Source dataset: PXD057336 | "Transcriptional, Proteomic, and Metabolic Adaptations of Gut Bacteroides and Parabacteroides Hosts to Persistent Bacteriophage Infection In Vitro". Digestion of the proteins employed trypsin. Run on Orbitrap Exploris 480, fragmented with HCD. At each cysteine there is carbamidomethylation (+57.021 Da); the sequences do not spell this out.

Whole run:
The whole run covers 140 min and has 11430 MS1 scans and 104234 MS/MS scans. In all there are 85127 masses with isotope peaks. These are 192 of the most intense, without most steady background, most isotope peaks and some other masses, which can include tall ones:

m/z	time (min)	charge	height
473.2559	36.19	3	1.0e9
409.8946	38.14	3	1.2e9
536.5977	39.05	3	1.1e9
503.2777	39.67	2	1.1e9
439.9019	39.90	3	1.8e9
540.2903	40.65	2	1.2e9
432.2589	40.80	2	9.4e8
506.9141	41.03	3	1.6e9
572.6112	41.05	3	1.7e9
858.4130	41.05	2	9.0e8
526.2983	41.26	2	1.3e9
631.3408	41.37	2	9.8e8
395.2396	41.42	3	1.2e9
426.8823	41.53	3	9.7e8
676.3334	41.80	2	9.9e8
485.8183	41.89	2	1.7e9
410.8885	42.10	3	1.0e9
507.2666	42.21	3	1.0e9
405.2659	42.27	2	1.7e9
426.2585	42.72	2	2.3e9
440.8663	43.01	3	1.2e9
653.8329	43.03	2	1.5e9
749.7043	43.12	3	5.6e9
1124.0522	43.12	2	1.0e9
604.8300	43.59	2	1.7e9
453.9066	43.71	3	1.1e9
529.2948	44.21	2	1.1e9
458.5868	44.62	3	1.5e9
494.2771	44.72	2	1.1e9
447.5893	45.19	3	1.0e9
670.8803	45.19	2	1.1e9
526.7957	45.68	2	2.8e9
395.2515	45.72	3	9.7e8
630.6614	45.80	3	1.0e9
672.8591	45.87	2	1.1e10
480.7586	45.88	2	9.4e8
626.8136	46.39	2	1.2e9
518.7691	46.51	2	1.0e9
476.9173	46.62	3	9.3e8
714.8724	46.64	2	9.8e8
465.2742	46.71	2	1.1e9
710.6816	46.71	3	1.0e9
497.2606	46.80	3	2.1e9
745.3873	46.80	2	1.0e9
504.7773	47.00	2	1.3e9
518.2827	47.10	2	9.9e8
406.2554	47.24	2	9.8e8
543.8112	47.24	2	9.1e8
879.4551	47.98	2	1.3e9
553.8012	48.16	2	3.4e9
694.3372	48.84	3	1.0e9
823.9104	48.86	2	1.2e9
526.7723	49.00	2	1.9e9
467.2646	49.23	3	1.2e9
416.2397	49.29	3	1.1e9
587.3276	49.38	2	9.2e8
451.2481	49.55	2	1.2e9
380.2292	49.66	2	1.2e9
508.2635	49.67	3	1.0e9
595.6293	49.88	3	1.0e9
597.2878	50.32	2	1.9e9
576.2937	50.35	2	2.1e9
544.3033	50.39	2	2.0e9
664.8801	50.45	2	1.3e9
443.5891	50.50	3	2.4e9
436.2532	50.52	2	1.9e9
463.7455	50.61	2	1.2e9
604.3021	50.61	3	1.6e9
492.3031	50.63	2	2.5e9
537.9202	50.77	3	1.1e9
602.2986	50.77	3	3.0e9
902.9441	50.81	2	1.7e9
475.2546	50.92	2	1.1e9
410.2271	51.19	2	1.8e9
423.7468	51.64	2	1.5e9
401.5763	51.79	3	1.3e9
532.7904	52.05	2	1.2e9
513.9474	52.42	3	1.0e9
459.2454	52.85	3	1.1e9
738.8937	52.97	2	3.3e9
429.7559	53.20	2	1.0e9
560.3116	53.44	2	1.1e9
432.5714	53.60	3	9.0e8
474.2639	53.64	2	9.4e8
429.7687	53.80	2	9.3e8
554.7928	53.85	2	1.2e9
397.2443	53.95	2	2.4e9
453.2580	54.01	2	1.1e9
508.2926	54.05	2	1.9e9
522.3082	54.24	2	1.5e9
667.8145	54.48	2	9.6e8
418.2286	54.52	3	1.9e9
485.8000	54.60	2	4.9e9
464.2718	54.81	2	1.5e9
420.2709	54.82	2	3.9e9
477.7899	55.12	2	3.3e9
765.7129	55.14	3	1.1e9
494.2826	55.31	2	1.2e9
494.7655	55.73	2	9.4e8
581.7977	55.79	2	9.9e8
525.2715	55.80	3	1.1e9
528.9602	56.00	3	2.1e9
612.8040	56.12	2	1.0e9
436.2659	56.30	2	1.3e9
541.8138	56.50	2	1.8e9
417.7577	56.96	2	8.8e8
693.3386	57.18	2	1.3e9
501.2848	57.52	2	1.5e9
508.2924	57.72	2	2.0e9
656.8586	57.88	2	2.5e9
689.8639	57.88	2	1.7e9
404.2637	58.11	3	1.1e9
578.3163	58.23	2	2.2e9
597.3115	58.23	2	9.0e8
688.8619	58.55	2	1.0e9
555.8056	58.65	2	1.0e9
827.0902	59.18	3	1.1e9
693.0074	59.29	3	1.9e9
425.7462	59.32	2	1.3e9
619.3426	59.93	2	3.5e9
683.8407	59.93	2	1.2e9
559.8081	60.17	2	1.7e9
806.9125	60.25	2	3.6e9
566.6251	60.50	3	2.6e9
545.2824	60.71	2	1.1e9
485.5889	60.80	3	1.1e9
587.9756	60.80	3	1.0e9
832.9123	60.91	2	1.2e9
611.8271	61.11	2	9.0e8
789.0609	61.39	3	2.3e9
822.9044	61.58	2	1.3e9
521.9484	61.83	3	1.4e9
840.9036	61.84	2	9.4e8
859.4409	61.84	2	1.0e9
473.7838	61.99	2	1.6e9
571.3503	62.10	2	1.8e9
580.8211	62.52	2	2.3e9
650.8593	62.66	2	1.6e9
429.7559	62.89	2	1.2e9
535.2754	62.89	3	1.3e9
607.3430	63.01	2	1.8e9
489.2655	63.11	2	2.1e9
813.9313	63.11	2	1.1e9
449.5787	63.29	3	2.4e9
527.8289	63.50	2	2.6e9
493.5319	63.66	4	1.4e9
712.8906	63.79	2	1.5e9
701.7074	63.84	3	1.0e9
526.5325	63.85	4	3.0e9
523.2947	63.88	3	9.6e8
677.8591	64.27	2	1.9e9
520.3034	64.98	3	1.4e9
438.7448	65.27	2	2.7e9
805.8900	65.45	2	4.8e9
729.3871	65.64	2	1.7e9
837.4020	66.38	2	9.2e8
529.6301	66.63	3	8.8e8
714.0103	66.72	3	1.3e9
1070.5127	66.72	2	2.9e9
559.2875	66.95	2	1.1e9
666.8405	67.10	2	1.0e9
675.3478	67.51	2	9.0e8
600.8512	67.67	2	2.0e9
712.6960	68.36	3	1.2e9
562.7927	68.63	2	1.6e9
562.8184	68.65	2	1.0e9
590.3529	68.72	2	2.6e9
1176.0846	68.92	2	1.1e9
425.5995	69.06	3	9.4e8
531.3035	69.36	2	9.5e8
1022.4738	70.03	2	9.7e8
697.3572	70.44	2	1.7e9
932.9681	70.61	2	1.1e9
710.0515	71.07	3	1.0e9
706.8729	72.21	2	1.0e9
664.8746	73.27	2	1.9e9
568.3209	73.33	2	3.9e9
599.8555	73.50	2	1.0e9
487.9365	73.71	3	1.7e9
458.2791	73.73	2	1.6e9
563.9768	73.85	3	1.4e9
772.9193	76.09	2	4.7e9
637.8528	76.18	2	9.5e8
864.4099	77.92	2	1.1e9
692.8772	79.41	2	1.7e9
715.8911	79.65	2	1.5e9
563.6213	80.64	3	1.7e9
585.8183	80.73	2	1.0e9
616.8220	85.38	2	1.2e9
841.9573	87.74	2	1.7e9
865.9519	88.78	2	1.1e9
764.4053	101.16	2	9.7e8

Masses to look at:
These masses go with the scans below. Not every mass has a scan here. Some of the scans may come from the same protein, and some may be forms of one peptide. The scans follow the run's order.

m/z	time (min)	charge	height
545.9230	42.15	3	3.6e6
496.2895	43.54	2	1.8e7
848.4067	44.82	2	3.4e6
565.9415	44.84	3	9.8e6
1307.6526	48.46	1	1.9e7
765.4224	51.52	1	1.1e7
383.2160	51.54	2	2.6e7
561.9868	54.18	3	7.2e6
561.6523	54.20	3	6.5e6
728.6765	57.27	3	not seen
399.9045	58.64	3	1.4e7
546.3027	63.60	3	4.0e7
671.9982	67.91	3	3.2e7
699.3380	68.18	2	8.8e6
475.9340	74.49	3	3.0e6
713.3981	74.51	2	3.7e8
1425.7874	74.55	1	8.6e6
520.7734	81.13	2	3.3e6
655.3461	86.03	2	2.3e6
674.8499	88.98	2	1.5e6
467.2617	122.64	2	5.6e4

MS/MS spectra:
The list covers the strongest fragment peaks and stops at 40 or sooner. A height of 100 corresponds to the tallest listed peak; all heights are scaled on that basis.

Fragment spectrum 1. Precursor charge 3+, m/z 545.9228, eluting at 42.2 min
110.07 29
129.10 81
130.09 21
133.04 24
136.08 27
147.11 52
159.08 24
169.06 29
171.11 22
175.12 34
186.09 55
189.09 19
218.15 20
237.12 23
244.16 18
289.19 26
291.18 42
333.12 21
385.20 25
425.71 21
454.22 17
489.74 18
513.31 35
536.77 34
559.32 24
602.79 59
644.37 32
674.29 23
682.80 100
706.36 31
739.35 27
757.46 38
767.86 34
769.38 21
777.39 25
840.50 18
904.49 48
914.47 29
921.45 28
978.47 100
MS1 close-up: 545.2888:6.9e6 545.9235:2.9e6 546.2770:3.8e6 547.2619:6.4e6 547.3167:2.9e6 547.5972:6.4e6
Interpretation: TGLCYETDDHRLR (likely, 75%); else TGICYETDDHRLR (long shot, 25%)
Mass alone cannot separate the I and L versions.
From: DNA primase (dnaG_6, A0A6N2XHB9, Bacteroides intestinalis)
Labelled peaks, assuming the first: y10++ at 682.80 | y9++ at 602.79 | y4++ at 291.18 | y1 at 175.12 | y12++ at 767.86 | imm. H at 110.07 | y11++ at 739.35 | imm. Y at 136.08 | imm. C(cam) at 133.04 | b2 at 159.08 | y10-NH3++ at 674.29 | a3 at 244.16
Further peaks fit a co-eluting peptide: IGGSAM[Oxidation]EAIAR (2+, m/z 546.28): b2 at 171.11 | y5 at 559.32 | y6 at 706.36 | y7 at 777.39 | y9 at 921.45 | y10 at 978.47

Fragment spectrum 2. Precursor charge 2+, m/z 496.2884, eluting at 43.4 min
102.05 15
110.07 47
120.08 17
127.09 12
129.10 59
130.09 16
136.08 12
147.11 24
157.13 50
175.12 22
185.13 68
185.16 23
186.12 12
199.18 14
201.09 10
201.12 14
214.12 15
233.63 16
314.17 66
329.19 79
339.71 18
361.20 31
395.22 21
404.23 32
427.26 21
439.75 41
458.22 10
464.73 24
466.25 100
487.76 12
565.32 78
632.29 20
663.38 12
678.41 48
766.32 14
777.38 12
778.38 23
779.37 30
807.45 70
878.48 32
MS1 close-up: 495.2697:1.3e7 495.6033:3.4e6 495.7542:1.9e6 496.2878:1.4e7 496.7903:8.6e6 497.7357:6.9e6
Interpretation: LAELVHPGR (near certain, 99%)
From: Ribosome-binding ATPase YchF (ychF, A0A412Y1B9, Bacteroides intestinalis)
Labelled peaks: y4 at 466.25 | y3 at 329.19 | y5 at 565.32 | y7 at 807.45 | b2 at 185.13 | b3 at 314.17 | a2 at 157.13 | y6 at 678.41 | imm. H at 110.07 | y8++ at 439.75 | y8 at 878.48 | y7++ at 404.23 | y1 at 175.12 | b4 at 427.26 | y7-H2O++ at 395.22 | y6++ at 339.71 | y4++ at 233.63 | imm. E at 102.05 | b6 at 663.38 | internal AE at 201.09

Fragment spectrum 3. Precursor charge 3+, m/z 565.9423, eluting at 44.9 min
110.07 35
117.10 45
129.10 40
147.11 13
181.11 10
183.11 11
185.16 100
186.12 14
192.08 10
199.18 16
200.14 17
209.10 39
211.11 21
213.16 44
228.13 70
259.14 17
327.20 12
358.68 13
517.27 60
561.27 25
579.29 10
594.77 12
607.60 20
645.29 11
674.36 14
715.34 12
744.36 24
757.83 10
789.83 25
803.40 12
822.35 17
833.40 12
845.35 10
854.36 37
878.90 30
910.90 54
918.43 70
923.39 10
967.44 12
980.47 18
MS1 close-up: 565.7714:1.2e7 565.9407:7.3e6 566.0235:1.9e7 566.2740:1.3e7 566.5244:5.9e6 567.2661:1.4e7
Interpretation: AHVGDVHFIQDNESK (very likely, 90%)
From: dTDP-4-dehydrorhamnose 3,5-epimerase (rfbC, A0AAQ0LPM2, Bacteroides intestinalis)
Labelled peaks: y1-H2O at 129.10 | b2 at 209.10 | imm. H at 110.07 | b6-H2O at 561.27 | y13++ at 744.36 | y8 at 980.47 | y1 at 147.11 | b7++ at 358.68 | y7 at 833.40 | b6 at 579.29 | a2 at 181.11

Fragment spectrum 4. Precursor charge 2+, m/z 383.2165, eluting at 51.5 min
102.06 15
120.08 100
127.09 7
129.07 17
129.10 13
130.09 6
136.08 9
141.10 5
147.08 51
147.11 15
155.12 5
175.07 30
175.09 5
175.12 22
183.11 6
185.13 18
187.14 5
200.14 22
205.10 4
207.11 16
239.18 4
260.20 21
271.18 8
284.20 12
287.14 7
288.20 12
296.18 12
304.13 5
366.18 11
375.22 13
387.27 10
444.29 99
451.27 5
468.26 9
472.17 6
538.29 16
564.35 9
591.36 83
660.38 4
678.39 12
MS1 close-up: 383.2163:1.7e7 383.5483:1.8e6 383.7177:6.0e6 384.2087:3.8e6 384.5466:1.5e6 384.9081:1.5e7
Interpretation: SSFGVLR (near certain, 99%)
From: dTDP-4-dehydrorhamnose 3,5-epimerase (rfbC, A0AAQ0LPM2, Bacteroides intestinalis)
Labelled peaks: imm. F at 120.08 | y4 at 444.29 | y5 at 591.36 | a2 at 147.08 | b2 at 175.07 | y1 at 175.12 | y2 at 288.20 | y5++ at 296.18 | y6 at 678.39 | y3 at 387.27 | y2-NH3 at 271.18 | b3-H2O at 304.13 | y6-H2O at 660.38 | internal FG at 205.10

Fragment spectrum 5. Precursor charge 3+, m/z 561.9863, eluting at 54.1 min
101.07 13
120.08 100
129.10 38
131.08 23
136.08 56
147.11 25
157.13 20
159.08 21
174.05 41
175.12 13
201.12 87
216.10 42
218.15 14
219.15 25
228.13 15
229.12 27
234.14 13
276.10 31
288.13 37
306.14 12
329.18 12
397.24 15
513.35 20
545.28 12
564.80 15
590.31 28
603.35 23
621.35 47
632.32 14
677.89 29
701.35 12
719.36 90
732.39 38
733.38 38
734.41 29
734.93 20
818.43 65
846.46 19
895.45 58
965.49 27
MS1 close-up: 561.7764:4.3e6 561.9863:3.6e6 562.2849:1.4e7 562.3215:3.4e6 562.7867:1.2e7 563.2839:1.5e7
Interpretation: TNLLLEDAGKDPIKR isolated at M+1 (very likely, 90%)
From: DNA primase (dnaG_6, A0A6N2XHB9, Bacteroides intestinalis)
Labelled peaks: y11++ at 621.35 | b2 at 216.10 | y12++ at 677.89 | y4 at 513.35 | y10++ at 564.80 | y1 at 175.12 | b3 at 329.18

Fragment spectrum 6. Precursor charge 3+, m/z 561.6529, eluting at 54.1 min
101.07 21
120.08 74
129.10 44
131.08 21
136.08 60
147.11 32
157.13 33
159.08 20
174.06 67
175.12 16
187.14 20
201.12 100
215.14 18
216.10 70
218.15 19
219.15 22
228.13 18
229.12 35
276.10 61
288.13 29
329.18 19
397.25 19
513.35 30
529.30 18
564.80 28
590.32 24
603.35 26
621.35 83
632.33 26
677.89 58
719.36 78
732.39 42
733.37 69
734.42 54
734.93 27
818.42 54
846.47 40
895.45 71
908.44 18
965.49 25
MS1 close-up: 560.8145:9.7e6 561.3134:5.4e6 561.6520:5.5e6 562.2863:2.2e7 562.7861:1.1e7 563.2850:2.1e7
Interpretation: TNLLLEDAGKDPIKR (very likely, 90%)
From: DNA primase (dnaG_6, A0A6N2XHB9, Bacteroides intestinalis)
Labelled peaks: y11++ at 621.35 | b2 at 216.10 | y12++ at 677.89 | y4 at 513.35 | y10++ at 564.80 | b3 at 329.18 | y1 at 175.12
Further peaks fit a co-eluting peptide: ASFVELQDSK (2+, m/z 562.28): y1 at 147.11 | b2 at 159.08 | y5 at 590.32 | y6 at 719.36 | y7 at 818.42 | y8 at 965.49

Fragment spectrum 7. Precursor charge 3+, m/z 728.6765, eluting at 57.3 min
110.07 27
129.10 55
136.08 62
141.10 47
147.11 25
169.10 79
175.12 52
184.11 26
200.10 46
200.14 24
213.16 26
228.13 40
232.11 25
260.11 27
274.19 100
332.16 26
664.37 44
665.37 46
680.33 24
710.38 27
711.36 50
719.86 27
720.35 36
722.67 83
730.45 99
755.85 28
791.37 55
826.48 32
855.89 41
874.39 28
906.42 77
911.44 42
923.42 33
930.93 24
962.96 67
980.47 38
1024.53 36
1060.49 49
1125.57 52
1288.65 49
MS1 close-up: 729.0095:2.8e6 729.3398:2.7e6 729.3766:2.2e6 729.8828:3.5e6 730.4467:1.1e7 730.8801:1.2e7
Interpretation: QMLTEAAEHIHNEGFTAER (near certain, 99%)
From: DNA primase (dnaG_6, A0A6N2XHB9, Bacteroides intestinalis)
Labelled peaks: p-H2O+++ at 722.67 | y16++ at 906.42 | y17++ at 962.96 | y14++ at 791.37 | y1 at 175.12 | y9 at 1060.49 | y15++ at 855.89 | y8 at 923.42 | b8 at 874.39 | y13++ at 755.85 | imm. H at 110.07 | b2 at 260.11 | y6-NH3++ at 332.16 | a2 at 232.11 | y6 at 680.33

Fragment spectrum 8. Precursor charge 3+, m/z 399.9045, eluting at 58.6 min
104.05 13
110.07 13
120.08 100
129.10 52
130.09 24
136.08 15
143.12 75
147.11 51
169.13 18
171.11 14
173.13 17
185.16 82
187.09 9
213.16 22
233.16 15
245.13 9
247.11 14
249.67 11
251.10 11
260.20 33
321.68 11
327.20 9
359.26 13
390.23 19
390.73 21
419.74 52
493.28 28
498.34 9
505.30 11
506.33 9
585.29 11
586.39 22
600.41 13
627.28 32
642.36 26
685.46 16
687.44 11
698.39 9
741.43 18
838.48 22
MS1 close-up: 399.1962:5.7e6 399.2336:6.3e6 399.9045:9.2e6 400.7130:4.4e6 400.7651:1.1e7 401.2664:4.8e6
Interpretation: VIFPVHTLSGK (near certain, 99%)
From: DNA primase (dnaG_6, A0A6N2XHB9, Bacteroides intestinalis)
Labelled peaks: imm. F at 120.08 | a2 at 185.16 | y1-H2O at 129.10 | y8++ at 419.74 | y1 at 147.11 | y9++ at 493.28 | y6 at 642.36 | y1-NH3 at 130.09 | y8 at 838.48 | b2 at 213.16 | y7 at 741.43 | imm. H at 110.07 | y6++ at 321.68 | y5 at 505.30 | internal FP at 245.13

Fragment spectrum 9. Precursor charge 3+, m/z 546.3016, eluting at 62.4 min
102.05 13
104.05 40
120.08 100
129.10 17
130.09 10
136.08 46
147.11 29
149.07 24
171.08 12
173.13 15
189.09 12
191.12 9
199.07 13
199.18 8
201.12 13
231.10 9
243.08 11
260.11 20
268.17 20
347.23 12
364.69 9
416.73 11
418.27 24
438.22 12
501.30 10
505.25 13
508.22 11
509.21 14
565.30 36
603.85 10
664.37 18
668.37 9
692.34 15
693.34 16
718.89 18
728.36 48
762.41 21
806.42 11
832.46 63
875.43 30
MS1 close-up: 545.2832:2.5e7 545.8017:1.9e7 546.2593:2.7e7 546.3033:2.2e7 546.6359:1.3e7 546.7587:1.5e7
Interpretation: LSTELIADRYQLSK (very likely, 90%)
From: DNA primase (dnaG_6, A0A6N2XHB9, Bacteroides intestinalis)
Labelled peaks: imm. Y at 136.08 | y1 at 147.11 | y13++ at 762.41 | y12++ at 718.89 | y1-H2O at 129.10 | a2 at 173.13 | imm. E at 102.05 | b2 at 201.12 | y3 at 347.23 | y1-NH3 at 130.09 | y10++ at 603.85 | y11++ at 668.37
Further peaks fit a co-eluting peptide: ESFYM[Oxidation]ASLK (2+, m/z 546.26): y4 at 418.27 | y5 at 565.30 | y6 at 728.36 | y7 at 875.43

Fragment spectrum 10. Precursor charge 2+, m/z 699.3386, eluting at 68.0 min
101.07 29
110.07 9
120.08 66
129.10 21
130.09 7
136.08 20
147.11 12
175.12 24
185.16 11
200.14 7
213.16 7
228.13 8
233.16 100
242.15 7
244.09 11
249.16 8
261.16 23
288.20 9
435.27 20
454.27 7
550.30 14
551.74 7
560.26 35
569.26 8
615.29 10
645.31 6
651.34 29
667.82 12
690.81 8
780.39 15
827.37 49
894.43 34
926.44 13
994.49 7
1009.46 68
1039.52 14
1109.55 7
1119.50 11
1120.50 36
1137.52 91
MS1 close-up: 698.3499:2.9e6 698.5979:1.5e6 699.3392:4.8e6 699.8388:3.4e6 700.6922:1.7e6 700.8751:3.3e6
Interpretation: FIQDNETDFIR (near certain, 99%)
From: DNA primase (dnaG_6, A0A6N2XHB9, Bacteroides intestinalis)
Labelled peaks: a2 at 233.16 | y9 at 1137.52 | y8 at 1009.46 | imm. F at 120.08 | y9-NH3 at 1120.50 | y9-H2O++ at 560.26 | y7 at 894.43 | imm. Q at 101.07 | y5 at 651.34 | y1 at 175.12 | b2 at 261.16 | y3 at 435.27 | y6 at 780.39 | y4 at 550.30 | y9-H2O at 1119.50 | internal QD at 244.09 | y2 at 288.20 | y9++ at 569.26 | internal IQ at 242.15
Further peaks fit a co-eluting peptide: ATSVLVPDGYGYR (2+, m/z 699.36): y5 at 615.29 | y7 at 827.37 | y8 at 926.44 | y9 at 1039.52

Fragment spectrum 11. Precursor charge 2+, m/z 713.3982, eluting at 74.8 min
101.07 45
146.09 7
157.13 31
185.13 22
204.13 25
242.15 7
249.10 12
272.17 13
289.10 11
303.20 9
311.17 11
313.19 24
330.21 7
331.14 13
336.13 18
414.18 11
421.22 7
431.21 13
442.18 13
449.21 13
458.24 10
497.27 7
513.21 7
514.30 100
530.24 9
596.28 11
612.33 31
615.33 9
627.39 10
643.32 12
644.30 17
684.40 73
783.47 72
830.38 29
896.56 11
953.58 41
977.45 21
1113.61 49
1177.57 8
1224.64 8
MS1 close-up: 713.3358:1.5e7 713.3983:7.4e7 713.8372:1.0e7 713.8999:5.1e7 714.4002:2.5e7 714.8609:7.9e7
Interpretation: ALQCGIVGLPNVGK (near certain, 99%)
From: Ribosome-binding ATPase YchF (ychF, A0A412Y1B9, Bacteroides intestinalis)
Labelled peaks: y5 at 514.30 | y7 at 684.40 | y8 at 783.47 | y11 at 1113.61 | imm. Q at 101.07 | y10 at 953.58 | a2 at 157.13 | y2 at 204.13 | b3 at 313.19 | b2 at 185.13 | internal CGI at 331.14 | b6 at 643.32 | internal QC at 289.10 | internal PNV at 311.17 | y9 at 896.56 | y6 at 627.39 | b5 at 530.24 | y3 at 303.20 | a6 at 615.33 | y12-NH3 at 1224.64 | b5-NH3 at 513.21 | y5-NH3 at 497.27 | internal LQ at 242.15

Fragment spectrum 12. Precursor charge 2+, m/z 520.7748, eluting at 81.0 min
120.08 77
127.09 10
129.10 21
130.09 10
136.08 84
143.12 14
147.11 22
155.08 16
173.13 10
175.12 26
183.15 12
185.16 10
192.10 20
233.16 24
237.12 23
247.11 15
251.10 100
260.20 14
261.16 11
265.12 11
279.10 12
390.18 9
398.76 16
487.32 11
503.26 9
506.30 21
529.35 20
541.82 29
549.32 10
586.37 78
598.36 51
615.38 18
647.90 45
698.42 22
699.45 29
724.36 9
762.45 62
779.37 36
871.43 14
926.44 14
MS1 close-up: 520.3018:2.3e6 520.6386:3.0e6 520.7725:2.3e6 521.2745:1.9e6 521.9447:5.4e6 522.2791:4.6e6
Interpretation: DYFQNILK (near certain, 99%)
From: DNA primase (dnaG_6, A0A6N2XHB9, Bacteroides intestinalis)
Labelled peaks: a2 at 251.10 | imm. Y at 136.08 | imm. F at 120.08 | y6 at 762.45 | y5-NH3 at 598.36 | y1 at 147.11 | y1-H2O at 129.10 | y5 at 615.38 | y2 at 260.20 | b2 at 279.10 | y4 at 487.32 | y1-NH3 at 130.09 | internal FQNI at 503.26 | internal FQN at 390.18

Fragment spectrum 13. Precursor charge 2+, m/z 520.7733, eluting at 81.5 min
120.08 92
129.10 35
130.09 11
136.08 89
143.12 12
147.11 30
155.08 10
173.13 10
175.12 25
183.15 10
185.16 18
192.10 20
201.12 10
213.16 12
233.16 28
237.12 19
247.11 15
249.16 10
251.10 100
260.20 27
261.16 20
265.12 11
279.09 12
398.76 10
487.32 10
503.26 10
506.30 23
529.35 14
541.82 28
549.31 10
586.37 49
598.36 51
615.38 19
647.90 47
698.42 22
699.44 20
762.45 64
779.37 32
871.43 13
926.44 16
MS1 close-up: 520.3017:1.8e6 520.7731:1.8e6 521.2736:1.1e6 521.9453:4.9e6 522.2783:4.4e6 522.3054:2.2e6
Same precursor as scan 12 and at about the same time. Shared peaks include that scan's b2, y1, y2, y4, y5 and y6.
Interpretation: DYFQNILK (near certain, 99%)
From: DNA primase (dnaG_6, A0A6N2XHB9, Bacteroides intestinalis)
Labelled peaks: a2 at 251.10 | imm. F at 120.08 | imm. Y at 136.08 | y6 at 762.45 | y5-NH3 at 598.36 | y1-H2O at 129.10 | y1 at 147.11 | y2 at 260.20 | y5 at 615.38 | b2 at 279.09 | y1-NH3 at 130.09 | y4 at 487.32 | internal FQNI at 503.26

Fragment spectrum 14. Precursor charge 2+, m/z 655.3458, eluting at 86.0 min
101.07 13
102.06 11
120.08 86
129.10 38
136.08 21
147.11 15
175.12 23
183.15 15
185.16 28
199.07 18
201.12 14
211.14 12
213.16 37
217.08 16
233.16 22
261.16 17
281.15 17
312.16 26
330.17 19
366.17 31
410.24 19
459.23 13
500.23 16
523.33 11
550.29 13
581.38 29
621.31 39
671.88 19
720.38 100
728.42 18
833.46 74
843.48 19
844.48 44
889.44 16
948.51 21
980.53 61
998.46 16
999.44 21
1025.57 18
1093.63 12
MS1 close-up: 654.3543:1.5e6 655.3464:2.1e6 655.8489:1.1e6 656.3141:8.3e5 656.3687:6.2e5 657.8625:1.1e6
Interpretation: ESLFIVNNFAR (near certain, 99%)
From: DNA primase (dnaG_6, A0A6N2XHB9, Bacteroides intestinalis)
Labelled peaks: y6 at 720.38 | imm. F at 120.08 | y7 at 833.46 | y8 at 980.53 | y5 at 621.31 | internal IV at 213.16 | internal IV-CO at 185.16 | b3-H2O at 312.16 | y1 at 175.12 | internal LF-CO at 233.16 | b2-H2O at 199.07 | internal LF at 261.16 | b2 at 217.08 | internal SL at 201.12 | b4-H2O at 459.23 | y9 at 1093.63 | a1 at 102.06

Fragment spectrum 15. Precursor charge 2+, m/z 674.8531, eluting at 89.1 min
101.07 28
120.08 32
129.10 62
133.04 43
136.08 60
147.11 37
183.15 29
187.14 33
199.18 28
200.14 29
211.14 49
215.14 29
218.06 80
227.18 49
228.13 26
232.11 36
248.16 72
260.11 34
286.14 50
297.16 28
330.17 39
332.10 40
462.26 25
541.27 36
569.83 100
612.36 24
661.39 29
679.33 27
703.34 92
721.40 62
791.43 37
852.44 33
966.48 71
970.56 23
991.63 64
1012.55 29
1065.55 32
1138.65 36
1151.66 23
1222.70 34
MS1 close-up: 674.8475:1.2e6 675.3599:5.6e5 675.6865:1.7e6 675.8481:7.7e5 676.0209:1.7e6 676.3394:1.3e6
Interpretation: not identified
A peptide near this m/z would explain some peaks: DGIVNMGGFIATR (2+, m/z 675.85): b3 at 286.14 | y7 at 721.40 | y8 at 852.44 | y9 at 966.48 | y10 at 1065.55

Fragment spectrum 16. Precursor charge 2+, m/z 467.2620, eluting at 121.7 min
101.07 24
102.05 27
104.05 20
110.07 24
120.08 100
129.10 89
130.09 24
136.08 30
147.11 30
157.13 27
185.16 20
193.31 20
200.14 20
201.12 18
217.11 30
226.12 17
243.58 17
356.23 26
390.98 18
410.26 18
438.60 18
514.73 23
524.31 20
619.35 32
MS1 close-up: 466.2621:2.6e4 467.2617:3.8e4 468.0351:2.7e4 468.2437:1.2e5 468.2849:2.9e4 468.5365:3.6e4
Interpretation: not identified

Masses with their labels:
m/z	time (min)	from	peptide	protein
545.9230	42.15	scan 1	TGLCYETDDHRLR (I or L uncertain)	DNA primase (A0A6N2XHB9)
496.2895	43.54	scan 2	LAELVHPGR	ychF
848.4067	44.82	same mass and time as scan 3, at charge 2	AHVGDVHFIQDNESK	rfbC
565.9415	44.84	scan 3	AHVGDVHFIQDNESK	rfbC
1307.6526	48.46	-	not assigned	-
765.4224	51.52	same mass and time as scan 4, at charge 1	SSFGVLR	rfbC
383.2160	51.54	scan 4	SSFGVLR	rfbC
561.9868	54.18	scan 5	TNLLLEDAGKDPIKR isolated at M+1	DNA primase (A0A6N2XHB9)
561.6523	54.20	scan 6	TNLLLEDAGKDPIKR	DNA primase (A0A6N2XHB9)
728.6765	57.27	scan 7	QMLTEAAEHIHNEGFTAER	DNA primase (A0A6N2XHB9)
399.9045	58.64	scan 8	VIFPVHTLSGK	DNA primase (A0A6N2XHB9)
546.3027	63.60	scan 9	LSTELIADRYQLSK	DNA primase (A0A6N2XHB9)
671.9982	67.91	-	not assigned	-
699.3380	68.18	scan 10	FIQDNETDFIR	DNA primase (A0A6N2XHB9)
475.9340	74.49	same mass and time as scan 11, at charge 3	ALQCGIVGLPNVGK	ychF
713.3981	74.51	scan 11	ALQCGIVGLPNVGK	ychF
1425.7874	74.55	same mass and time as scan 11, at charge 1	ALQCGIVGLPNVGK	ychF
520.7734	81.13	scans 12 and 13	DYFQNILK	DNA primase (A0A6N2XHB9)
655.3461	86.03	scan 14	ESLFIVNNFAR	DNA primase (A0A6N2XHB9)
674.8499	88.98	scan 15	not assigned	-
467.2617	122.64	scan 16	not assigned	-

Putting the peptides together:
- Scans 1, 5, 6, 7, 8, 9, 10, 12, 13 and 14: 8 peptides of DNA primase (dnaG_6, A0A6N2XHB9, Bacteroides intestinalis). These scans cover residues 111-129, 184-196, 203-213, 361-371, 374-388, 568-586 and 599-612 of its 694 residues.
- Scans 2 and 11: 2 peptides of Ribosome-binding ATPase YchF (ychF, A0A412Y1B9, Bacteroides intestinalis). These scans cover residues 2-15 and 54-62 of its 367 residues.
- Scans 3 and 4: 2 peptides of dTDP-4-dehydrorhamnose 3,5-epimerase (rfbC, A0AAQ0LPM2, Bacteroides intestinalis). These scans cover residues 37-58 of its 182 residues.